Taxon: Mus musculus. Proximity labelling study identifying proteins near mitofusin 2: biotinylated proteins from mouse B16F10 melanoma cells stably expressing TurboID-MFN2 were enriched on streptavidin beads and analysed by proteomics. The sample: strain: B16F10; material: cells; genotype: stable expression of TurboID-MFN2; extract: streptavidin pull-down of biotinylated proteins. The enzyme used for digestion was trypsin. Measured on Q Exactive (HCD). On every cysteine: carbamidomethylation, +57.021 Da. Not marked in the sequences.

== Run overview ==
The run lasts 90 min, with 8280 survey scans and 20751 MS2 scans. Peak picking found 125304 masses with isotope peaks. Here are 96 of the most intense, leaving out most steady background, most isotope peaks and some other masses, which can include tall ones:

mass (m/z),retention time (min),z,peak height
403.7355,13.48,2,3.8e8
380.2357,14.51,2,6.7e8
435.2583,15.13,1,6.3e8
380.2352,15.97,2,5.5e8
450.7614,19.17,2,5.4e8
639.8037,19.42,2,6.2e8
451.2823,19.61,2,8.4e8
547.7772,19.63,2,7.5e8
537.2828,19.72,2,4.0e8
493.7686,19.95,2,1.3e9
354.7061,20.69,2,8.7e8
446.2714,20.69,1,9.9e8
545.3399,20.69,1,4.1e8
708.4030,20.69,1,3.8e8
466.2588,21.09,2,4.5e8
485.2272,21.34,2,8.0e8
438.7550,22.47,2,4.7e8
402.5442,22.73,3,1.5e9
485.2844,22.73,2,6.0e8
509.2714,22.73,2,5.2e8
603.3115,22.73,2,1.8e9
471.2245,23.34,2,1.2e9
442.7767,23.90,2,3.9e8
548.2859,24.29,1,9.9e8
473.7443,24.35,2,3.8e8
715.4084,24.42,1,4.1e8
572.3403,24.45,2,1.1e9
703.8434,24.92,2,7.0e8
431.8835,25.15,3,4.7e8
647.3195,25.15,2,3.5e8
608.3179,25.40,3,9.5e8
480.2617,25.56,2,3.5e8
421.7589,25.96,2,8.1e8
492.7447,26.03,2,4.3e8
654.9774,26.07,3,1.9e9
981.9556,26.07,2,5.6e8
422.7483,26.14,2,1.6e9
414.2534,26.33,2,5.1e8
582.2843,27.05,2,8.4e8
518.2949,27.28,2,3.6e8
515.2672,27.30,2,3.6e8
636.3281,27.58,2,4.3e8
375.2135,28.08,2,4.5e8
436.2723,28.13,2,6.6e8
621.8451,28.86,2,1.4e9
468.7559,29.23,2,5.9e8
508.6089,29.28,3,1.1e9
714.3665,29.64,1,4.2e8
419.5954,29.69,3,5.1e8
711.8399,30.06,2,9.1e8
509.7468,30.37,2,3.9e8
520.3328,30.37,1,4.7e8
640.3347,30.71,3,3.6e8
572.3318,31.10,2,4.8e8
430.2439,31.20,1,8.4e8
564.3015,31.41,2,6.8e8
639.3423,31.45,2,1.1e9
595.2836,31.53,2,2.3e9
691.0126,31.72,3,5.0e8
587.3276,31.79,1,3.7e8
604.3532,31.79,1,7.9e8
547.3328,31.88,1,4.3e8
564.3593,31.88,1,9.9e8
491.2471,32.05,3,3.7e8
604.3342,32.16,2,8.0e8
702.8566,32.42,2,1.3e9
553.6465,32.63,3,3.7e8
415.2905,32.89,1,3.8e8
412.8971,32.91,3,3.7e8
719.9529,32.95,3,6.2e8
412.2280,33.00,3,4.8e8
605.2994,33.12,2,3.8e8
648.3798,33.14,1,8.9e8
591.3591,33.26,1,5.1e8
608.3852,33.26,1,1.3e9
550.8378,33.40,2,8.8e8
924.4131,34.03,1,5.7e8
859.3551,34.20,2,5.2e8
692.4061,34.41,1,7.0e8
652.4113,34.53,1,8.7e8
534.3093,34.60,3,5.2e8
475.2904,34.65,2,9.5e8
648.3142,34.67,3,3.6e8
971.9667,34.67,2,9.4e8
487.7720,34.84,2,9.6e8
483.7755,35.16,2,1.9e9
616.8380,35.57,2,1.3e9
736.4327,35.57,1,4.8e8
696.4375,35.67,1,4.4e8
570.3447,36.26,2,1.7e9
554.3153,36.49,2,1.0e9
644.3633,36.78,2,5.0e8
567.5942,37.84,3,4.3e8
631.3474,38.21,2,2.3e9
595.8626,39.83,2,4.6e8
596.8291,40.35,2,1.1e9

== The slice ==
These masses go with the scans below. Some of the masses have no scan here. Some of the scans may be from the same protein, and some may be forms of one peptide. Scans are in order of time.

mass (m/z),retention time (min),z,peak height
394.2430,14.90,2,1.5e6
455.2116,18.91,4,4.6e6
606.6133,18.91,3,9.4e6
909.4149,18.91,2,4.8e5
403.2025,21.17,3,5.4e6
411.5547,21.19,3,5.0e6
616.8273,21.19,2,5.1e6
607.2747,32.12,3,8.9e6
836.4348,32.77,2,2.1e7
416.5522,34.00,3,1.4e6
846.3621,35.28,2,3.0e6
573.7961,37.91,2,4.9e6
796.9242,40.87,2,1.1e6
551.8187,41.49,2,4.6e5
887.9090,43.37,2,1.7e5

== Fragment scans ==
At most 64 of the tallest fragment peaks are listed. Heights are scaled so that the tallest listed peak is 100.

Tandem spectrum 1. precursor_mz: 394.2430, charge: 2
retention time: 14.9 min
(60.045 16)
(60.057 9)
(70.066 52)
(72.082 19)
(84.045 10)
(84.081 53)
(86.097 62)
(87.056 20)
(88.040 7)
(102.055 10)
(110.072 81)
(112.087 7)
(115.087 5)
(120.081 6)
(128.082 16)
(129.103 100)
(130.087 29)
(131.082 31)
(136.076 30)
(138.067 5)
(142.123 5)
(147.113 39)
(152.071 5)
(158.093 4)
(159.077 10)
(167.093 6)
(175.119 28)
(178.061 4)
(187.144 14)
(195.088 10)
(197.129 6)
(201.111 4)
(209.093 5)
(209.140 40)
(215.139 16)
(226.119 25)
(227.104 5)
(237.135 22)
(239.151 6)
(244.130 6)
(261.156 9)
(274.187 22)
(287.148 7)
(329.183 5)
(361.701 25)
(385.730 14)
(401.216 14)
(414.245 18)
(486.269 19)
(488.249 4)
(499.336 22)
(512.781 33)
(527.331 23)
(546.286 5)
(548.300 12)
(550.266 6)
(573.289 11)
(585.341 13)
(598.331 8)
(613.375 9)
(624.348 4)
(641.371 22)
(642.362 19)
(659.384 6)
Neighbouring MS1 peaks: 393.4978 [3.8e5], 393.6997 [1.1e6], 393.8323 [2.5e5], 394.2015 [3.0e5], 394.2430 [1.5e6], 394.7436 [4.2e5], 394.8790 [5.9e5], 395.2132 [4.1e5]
Possible identities:
  RLGSLNK	fair
Source protein: Probable ATP-dependent RNA helicase DDX47 (Ddx47, Q9CWX9), if the peptide is right
Ion assignments:
147.113: y1+
261.156: y2+
414.245: b4+
527.331: b5+
641.371: b6+
129.103: y1-H2O+
130.087: y1-NH3+
244.130: y2-NH3+
624.348: b6-NH3+
499.336: a5+
613.375: a6+
385.730: precursor-NH3++
60.045: S immonium
84.081: K-NH3 immonium
86.097: L/I immonium
87.056: N immonium
112.087: R-NH3 immonium

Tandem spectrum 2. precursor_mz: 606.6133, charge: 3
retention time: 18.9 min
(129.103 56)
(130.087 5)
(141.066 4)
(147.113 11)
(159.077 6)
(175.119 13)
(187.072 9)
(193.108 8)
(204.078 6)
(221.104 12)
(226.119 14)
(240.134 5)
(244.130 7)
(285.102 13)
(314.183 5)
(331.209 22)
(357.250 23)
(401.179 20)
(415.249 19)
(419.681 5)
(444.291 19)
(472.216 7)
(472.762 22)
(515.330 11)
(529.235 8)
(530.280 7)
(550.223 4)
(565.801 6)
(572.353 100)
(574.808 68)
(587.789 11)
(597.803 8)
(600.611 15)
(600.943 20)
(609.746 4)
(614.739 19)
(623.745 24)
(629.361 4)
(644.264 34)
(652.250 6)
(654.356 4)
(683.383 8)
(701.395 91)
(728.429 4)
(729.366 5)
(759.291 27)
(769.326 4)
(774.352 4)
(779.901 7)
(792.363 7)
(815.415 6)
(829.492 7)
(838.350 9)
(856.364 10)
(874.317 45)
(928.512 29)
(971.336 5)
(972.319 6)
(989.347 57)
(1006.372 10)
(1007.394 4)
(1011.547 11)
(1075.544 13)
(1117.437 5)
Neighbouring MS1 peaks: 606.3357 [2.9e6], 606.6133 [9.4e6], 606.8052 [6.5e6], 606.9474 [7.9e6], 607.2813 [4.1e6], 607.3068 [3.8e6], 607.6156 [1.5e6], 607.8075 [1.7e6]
Possible identities:
  REDAGDDDDKEGAIGVR	firm
Source protein: Probable ATP-dependent RNA helicase DDX47 (Ddx47, Q9CWX9)
Ion assignments:
175.119: y1+
331.209: y3+
444.291: y4+
515.330: y5+
572.353: y6+
701.395: y7+
829.492: y8+
415.249: y8++
472.762: y9++
530.280: y10++
587.789: y11++
401.179: b3+
472.216: b4+
529.235: b5+
644.264: b6+
759.291: b7+
874.317: b8+
989.347: b9+
1117.437: b10+
623.745: b11++
652.250: b12++
314.183: y3-NH3+
683.383: y7-H2O+
971.336: b9-H2O+
972.319: b9-NH3+
550.223: b10-H2O++
614.739: b11-H2O++
600.611: precursor-H2O+++
600.943: precursor-NH3+++
159.077: internal-DA-CO
187.072: internal-DA
244.130: internal-DK

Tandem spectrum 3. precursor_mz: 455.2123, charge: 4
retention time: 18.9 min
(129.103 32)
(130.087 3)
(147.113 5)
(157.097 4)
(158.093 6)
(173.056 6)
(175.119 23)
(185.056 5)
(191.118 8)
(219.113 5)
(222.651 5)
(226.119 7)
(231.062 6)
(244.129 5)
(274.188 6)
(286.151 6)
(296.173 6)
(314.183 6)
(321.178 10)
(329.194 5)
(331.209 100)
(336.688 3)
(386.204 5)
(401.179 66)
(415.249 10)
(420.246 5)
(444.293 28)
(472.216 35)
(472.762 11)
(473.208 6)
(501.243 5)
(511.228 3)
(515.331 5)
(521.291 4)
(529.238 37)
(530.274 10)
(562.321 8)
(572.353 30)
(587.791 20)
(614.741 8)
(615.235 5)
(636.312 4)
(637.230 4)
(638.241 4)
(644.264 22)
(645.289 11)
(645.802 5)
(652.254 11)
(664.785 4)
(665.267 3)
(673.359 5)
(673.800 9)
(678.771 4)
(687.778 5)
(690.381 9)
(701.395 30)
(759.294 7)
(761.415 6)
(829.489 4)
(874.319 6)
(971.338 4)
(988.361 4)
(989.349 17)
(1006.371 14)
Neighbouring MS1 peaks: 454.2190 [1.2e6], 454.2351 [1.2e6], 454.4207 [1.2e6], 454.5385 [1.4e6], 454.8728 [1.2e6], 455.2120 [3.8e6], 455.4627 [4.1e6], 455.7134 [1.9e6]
The same neutral mass as scan 2, in a different charge state and at about the same time. Recurring here: that scan's y5+, y6+, y7+, y8+, y8++, y9++, y10++ and y11++.
Possible identities:
  REDAGDDDDKEGAIGVR	firm
Source protein: Probable ATP-dependent RNA helicase DDX47 (Ddx47, Q9CWX9)
Ion assignments:
175.119: y1+
274.188: y2+
331.209: y3+
444.293: y4+
222.651: y4++
515.331: y5+
572.353: y6+
701.395: y7+
829.489: y8+
415.249: y8++
472.762: y9++
530.274: y10++
587.791: y11++
286.151: b2+
401.179: b3+
472.216: b4+
529.238: b5+
644.264: b6+
759.294: b7+
874.319: b8+
989.349: b9+
652.254: b12++
687.778: b13++
158.093: y1-NH3+
314.183: y3-NH3+
511.228: b5-H2O+
971.338: b9-H2O+
614.741: b11-H2O++
615.235: b11-NH3++
678.771: b13-H2O++
501.243: a5+
129.103: internal-GV-CO
157.097: internal-GV
173.056: internal-GD
231.062: internal-DD
244.129: internal-DK
386.204: internal-KEGA

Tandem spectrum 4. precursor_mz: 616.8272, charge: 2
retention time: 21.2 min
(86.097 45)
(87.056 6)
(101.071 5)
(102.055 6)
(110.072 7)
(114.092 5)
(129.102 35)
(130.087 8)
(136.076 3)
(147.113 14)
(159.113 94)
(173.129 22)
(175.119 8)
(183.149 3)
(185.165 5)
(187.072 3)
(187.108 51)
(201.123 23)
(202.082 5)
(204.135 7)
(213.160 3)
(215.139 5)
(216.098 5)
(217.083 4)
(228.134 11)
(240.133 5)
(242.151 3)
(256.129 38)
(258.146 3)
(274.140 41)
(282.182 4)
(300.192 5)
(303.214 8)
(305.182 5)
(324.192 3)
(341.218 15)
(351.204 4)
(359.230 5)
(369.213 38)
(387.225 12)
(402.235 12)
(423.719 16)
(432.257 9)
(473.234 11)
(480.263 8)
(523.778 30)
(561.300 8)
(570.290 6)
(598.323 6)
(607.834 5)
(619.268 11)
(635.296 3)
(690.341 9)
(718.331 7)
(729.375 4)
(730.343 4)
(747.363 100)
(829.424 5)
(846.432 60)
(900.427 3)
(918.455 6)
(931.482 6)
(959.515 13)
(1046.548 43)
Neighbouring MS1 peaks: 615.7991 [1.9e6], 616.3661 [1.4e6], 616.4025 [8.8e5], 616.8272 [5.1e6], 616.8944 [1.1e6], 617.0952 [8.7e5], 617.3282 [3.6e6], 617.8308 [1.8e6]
Possible identities:
  SVSLVGEEERK	firm
Source protein: Probable ATP-dependent RNA helicase DDX27 (Ddx27, Q921N6)
Ion assignments:
147.113: y1+
303.214: y2+
432.257: y3+
561.300: y4+
690.341: y5+
747.363: y6+
846.432: y7+
423.719: y7++
959.515: y8+
480.263: y8++
1046.548: y9+
523.778: y9++
187.108: b2+
274.140: b3+
387.225: b4+
129.102: y1-H2O+
130.087: y1-NH3+
730.343: y6-NH3+
256.129: b3-H2O+
369.213: b4-H2O+
159.113: a2+
359.230: a4+
173.129: internal-SL-CO
185.165: internal-LV-CO
187.072: internal-GE
201.123: internal-SL
213.160: internal-LV
282.182: internal-VSL-H2O
300.192: internal-VSL
86.097: L/I immonium
102.055: E immonium

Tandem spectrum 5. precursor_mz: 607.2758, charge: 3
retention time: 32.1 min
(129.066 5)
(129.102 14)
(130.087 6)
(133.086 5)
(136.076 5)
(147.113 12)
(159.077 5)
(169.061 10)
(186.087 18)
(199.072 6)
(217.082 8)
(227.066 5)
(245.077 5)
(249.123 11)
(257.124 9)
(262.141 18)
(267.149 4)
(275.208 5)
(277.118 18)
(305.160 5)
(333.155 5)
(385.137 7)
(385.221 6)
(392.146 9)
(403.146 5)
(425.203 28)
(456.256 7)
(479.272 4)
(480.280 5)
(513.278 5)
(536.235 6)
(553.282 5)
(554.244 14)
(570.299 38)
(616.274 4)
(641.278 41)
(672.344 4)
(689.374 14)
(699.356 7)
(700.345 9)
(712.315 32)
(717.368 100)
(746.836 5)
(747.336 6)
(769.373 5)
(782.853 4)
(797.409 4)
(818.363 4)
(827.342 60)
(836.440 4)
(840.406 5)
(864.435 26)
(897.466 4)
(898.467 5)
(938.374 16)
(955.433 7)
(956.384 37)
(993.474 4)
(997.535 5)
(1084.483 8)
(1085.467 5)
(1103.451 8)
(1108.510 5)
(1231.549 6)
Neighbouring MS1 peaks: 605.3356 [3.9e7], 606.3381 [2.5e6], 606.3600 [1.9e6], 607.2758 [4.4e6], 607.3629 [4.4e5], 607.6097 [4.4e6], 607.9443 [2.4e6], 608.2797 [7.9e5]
Possible identities:
  KGQAAGGFFEDASEYDK	firm
Source protein: Probable ATP-dependent RNA helicase DDX27 (Ddx27, Q921N6)
Ion assignments:
147.113: y1+
262.141: y2+
425.203: y3+
554.244: y4+
641.278: y5+
712.315: y6+
827.342: y7+
956.384: y8+
1103.451: y9+
385.221: b4+
456.256: b5+
513.278: b6+
570.299: b7+
717.368: b8+
864.435: b9+
993.474: b10+
1108.510: b11+
129.102: y1-H2O+
130.087: y1-NH3+
536.235: y4-H2O+
938.374: y8-H2O+
699.356: b8-H2O+
700.345: b8-NH3+
689.374: a8+
836.440: a9+
129.066: internal-AG
159.077: internal-AS
186.087: internal-GQ
199.072: internal-SE-H2O
217.082: internal-SE
227.066: internal-ED-H2O
245.077: internal-ED
249.123: internal-FE-CO
257.124: internal-GQA
277.118: internal-FE
333.155: internal-AGGF
392.146: internal-FED
403.146: internal-EDAS
136.076: Y immonium

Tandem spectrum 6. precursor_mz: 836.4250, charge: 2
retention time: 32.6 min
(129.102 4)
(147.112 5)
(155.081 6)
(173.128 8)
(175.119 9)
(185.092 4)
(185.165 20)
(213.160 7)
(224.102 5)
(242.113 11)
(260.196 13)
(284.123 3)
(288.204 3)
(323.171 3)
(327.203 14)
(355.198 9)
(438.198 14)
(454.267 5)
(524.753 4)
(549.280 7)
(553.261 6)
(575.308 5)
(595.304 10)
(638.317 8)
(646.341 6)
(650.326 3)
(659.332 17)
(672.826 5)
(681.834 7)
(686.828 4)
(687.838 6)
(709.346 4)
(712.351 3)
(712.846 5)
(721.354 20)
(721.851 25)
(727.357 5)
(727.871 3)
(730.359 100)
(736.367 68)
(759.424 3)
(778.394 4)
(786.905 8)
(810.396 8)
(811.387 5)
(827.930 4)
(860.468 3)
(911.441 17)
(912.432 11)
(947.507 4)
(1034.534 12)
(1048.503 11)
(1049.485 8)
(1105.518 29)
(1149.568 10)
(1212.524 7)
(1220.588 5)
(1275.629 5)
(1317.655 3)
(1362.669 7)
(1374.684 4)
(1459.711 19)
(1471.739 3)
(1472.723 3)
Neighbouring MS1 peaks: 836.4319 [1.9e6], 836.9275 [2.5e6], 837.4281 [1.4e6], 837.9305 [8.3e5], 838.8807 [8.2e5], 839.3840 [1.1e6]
Possible identities:
  SIPGPADSSTLAAEDLK	firm
Source protein: E3 ubiquitin-protein ligase TTC3 (Ttc3, O88196)
Ion assignments:
147.112: y1+
260.196: y2+
575.308: y5+
646.341: y6+
759.424: y7+
860.468: y8+
947.507: y9+
1034.534: y10+
1149.568: y11+
1220.588: y12+
1317.655: y13+
659.332: y13++
1374.684: y14+
687.838: y14++
1471.739: y15+
736.367: y15++
355.198: b4+
638.317: b7+
129.102: y1-H2O+
650.326: y13-H2O++
727.357: y15-H2O++
173.128: a2+
327.203: a4+
284.123: internal-PAD
323.171: internal-PGPA
438.198: internal-PGPAD
Probably co-isolated: VLPSGIGHTTNCFLR [z=2] - y1+ 175.119, b2+ 213.160, y2+ 288.204, b5+ 454.267, y4+ 595.304, y5+ 709.346, y6+ 810.396, y7+ 911.441, y8+ 1048.503, y9+ 1105.518, y11+ 1275.629, y13+ 1459.711

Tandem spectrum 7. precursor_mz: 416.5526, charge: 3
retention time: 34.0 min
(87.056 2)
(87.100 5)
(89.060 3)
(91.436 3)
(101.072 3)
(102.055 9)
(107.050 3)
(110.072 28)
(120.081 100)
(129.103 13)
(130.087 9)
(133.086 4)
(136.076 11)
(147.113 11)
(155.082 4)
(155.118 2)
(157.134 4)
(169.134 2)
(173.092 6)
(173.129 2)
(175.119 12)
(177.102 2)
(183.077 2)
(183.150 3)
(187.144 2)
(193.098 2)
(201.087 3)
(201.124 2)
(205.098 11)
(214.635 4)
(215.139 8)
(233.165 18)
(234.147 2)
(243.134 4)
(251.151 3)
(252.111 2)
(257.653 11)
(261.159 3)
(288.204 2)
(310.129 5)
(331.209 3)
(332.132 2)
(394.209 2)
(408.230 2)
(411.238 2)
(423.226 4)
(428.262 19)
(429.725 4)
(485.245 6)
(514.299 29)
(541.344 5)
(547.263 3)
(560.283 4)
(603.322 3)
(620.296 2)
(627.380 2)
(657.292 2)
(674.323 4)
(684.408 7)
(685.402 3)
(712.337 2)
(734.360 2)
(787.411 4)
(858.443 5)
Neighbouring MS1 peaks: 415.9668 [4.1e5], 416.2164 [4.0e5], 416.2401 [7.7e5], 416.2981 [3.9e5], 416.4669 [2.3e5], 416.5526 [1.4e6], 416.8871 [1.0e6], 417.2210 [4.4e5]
Possible identities:
  FLEALNHFEK	firm
Source protein: E3 ubiquitin-protein ligase TTC3 (Ttc3, O88196)
Ion assignments:
147.113: y1+
423.226: y3+
560.283: y4+
674.323: y5+
787.411: y6+
394.209: y6++
858.443: y7+
429.725: y7++
261.159: b2+
129.103: y1-H2O+
130.087: y1-NH3+
657.292: y5-NH3+
485.245: y8-H2O++
233.165: a2+
173.092: internal-EA-CO
183.077: internal-EA-H2O
201.087: internal-EA
215.139: internal-LE-CO
243.134: internal-LE
252.111: internal-NH
87.056: N immonium
102.055: E immonium
110.072: H immonium
120.081: F immonium

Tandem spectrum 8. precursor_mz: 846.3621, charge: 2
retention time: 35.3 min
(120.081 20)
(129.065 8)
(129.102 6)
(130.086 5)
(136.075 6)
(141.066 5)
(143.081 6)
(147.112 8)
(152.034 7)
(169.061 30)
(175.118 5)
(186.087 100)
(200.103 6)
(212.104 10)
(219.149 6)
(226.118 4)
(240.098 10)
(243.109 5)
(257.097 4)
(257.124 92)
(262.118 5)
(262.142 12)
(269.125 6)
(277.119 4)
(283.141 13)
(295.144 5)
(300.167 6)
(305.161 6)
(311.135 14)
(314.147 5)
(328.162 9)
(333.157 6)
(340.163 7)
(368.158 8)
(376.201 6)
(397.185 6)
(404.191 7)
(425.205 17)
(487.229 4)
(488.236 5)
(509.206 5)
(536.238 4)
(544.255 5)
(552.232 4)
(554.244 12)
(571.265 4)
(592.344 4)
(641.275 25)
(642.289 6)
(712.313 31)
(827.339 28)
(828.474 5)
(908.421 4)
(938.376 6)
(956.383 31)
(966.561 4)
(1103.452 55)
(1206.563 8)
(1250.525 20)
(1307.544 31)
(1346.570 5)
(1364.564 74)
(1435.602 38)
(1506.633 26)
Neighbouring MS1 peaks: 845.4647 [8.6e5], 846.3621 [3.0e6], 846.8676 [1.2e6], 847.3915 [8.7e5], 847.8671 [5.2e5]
Relative to scan 5, the neutral mass is about 128.10 Da lighter. Recurring here: that scan's y2+, y3+, y4+, y5+, y6+, y7+, y8+ and y9+. Moved by the same mass: scan 5's b4+ to 257.124 (b3+ here), b5+ to 328.162 (b4+ here).
Possible identities:
  GQAAGGFFEDASEYDK	firm
Source protein: Probable ATP-dependent RNA helicase DDX27 (Ddx27, Q921N6)
Ion assignments:
147.112: y1+
262.142: y2+
425.205: y3+
554.244: y4+
641.275: y5+
712.313: y6+
827.339: y7+
956.383: y8+
1103.452: y9+
552.232: y9++
1250.525: y10+
1307.544: y11+
1364.564: y12+
1435.602: y13+
1506.633: y14+
186.087: b2+
257.124: b3+
328.162: b4+
129.102: y1-H2O+
130.086: y1-NH3+
536.238: y4-H2O+
938.376: y8-H2O+
1346.570: y12-H2O+
169.061: b2-NH3+
240.098: b3-NH3+
311.135: b4-NH3+
368.158: b5-NH3+
571.265: b7-H2O+
300.167: a4+
129.065: internal-AG
143.081: internal-AA
200.103: internal-QA
262.118: internal-GGF
277.119: internal-FE
295.144: internal-FF
333.157: internal-AGGF
120.081: F immonium
136.075: Y immonium

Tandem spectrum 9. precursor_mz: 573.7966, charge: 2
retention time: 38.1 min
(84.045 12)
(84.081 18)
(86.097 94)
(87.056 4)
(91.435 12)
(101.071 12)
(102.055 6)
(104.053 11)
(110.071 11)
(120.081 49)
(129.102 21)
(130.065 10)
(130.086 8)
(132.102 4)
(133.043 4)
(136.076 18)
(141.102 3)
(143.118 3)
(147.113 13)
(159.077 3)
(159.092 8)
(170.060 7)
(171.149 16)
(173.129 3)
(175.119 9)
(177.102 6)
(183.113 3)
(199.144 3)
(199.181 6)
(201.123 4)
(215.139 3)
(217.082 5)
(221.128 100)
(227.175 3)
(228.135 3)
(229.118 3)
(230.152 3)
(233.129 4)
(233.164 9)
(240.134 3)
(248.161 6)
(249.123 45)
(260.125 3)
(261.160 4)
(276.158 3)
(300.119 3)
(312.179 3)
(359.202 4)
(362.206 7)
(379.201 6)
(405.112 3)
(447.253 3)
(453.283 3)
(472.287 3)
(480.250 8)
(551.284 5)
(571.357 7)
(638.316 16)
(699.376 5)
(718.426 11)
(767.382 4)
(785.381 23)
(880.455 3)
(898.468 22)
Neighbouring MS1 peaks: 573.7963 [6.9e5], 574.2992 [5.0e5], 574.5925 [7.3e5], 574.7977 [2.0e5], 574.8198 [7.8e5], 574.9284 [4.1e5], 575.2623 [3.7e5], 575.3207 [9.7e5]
Possible identities:
  TFLFSATMTK	firm
Source protein: Probable ATP-dependent RNA helicase DDX47 (Ddx47, Q9CWX9)
Ion assignments:
147.113: y1+
248.161: y2+
379.201: y3+
480.250: y4+
551.284: y5+
638.316: y6+
785.381: y7+
898.468: y8+
249.123: b2+
362.206: b3+
129.102: y1-H2O+
130.086: y1-NH3+
230.152: y2-H2O+
767.382: y7-H2O+
880.455: y8-H2O+
221.128: a2+
159.077: internal-SA
233.164: internal-FL-CO
260.125: internal-SAT
261.160: internal-FL
84.081: K-NH3 immonium
86.097: L/I immonium
104.053: M immonium
120.081: F immonium

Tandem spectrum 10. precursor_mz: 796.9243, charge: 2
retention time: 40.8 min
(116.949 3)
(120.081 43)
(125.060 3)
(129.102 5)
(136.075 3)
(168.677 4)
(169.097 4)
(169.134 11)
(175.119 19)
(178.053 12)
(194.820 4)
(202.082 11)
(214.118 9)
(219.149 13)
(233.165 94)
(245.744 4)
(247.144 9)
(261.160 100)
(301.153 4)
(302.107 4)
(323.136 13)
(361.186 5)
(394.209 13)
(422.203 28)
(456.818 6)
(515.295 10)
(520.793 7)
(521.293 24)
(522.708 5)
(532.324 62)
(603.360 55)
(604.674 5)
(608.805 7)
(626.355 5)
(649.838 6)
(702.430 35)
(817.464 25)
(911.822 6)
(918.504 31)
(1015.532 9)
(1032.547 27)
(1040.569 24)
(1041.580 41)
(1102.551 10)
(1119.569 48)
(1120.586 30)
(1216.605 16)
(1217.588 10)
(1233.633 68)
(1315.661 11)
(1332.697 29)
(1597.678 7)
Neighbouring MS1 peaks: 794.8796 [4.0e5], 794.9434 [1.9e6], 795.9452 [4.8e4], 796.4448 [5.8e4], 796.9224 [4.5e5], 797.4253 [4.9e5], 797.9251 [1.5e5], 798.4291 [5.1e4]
Possible identities:
  IFVNSNTDVAPFLR	firm
Source protein: Probable ATP-dependent RNA helicase DDX27 (Ddx27, Q921N6)
Ion assignments:
175.119: y1+
532.324: y4+
603.360: y5+
702.430: y6+
817.464: y7+
918.504: y8+
1032.547: y9+
1119.569: y10+
1233.633: y11+
1332.697: y12+
261.160: b2+
515.295: y4-NH3+
1102.551: y10-NH3+
1216.605: y11-NH3+
608.805: y11-NH3++
1315.661: y12-NH3+
233.165: a2+
169.097: internal-AP
202.082: internal-NS
214.118: internal-VN
219.149: internal-FV-CO
247.144: internal-FV
301.153: internal-VNS
361.186: internal-FVN
120.081: F immonium

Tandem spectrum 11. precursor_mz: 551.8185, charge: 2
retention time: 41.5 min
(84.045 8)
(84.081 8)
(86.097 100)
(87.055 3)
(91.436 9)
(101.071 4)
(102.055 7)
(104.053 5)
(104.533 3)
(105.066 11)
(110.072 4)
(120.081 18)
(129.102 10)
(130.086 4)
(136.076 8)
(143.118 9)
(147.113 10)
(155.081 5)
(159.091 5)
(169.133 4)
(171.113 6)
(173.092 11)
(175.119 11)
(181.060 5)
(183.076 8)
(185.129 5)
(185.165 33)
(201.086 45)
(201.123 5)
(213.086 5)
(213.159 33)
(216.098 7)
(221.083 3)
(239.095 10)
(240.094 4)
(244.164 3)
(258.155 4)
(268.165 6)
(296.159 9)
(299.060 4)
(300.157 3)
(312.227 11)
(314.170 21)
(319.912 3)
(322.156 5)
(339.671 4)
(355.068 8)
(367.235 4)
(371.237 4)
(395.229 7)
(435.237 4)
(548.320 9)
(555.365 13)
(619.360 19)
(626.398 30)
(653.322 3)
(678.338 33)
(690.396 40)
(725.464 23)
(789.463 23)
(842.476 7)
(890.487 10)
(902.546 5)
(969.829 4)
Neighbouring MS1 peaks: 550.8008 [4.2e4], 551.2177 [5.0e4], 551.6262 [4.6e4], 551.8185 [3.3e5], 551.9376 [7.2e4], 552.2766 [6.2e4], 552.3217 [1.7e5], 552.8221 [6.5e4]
Possible identities:
  EAIVAALLM(+15.99)R	firm
Source protein: Probable ATP-dependent RNA helicase DDX27 (Ddx27, Q921N6)
Ion assignments:
175.119: y1+
322.156: y2+
435.237: y3+
548.320: y4+
619.360: y5+
690.396: y6+
789.463: y7+
902.546: y8+
201.086: b2+
314.170: b3+
258.155: y2-CH4SO+
371.237: y3-CH4SO+
626.398: y6-CH4SO+
725.464: y7-CH4SO+
183.076: b2-H2O+
296.159: b3-H2O+
102.055: a1+
173.092: a2+
143.118: internal-VA-CO
171.113: internal-VA
185.129: internal-AI
185.165: internal-IV-CO
213.159: internal-IV
84.045: E-H2O immonium
86.097: L/I immonium
104.053: M immonium

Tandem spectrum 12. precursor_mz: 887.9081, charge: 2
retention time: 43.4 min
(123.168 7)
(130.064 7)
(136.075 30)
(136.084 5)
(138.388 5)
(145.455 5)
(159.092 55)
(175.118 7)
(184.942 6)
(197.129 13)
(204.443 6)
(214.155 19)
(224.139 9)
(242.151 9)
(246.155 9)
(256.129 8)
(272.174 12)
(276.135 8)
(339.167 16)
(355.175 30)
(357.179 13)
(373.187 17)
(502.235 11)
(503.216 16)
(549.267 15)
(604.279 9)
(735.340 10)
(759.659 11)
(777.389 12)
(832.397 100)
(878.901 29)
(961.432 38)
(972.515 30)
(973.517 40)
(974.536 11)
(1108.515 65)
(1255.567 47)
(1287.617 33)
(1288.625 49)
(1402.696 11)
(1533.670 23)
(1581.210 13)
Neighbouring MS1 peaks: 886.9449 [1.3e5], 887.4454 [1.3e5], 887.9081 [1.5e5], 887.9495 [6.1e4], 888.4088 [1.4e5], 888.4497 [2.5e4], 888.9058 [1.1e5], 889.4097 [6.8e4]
Possible identities:
  QLDYFFEPASAMEAR	firm
Source protein: E3 ubiquitin-protein ligase TTC3 (Ttc3, O88196)
Ion assignments:
175.118: y1+
246.155: y2+
735.340: y7+
832.397: y8+
961.432: y9+
1108.515: y10+
1255.567: y11+
1533.670: y13+
242.151: b2+
357.179: b3+
224.139: b2-H2O+
339.167: b3-H2O+
502.235: b4-H2O+
503.216: b4-NH3+
214.155: a2+
878.901: precursor-H2O++
256.129: internal-PAS
136.075: Y immonium

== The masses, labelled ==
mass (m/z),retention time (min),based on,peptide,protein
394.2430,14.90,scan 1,RLGSLNK (uncertain),"Ddx47, if the peptide is right"
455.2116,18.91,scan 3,REDAGDDDDKEGAIGVR,Ddx47
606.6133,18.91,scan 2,REDAGDDDDKEGAIGVR,Ddx47
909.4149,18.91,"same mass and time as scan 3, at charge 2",REDAGDDDDKEGAIGVR,Ddx47
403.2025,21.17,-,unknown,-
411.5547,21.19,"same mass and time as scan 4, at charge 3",SVSLVGEEERK,Ddx27
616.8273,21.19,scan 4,SVSLVGEEERK,Ddx27
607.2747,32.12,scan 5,KGQAAGGFFEDASEYDK,Ddx27
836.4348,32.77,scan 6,SIPGPADSSTLAAEDLK,Ttc3
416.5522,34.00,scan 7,FLEALNHFEK,Ttc3
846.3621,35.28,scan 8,GQAAGGFFEDASEYDK,Ddx27
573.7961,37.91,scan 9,TFLFSATMTK,Ddx47
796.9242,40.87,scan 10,IFVNSNTDVAPFLR,Ddx27
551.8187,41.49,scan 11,EAIVAALLM(+15.99)R,Ddx27
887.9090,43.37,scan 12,QLDYFFEPASAMEAR,Ttc3

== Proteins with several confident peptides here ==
- Scans 2, 3 and 9: 2 peptides of Probable ATP-dependent RNA helicase DDX47 (Ddx47, Q9CWX9). These scans cover residues 201-210 and 425-441 of its 455 residues. Scan 1 may belong here too.
- Scans 4, 5, 8, 10 and 11: 5 peptides of Probable ATP-dependent RNA helicase DDX27 (Ddx27, Q921N6). These scans cover residues 166-182, 389-402, 417-426 and 529-539 of its 760 residues.
- Scans 6, 7 and 12: 3 peptides of E3 ubiquitin-protein ligase TTC3 (Ttc3, O88196). These scans cover residues 592-601, 956-970 and 1228-1244 of its 1979 residues.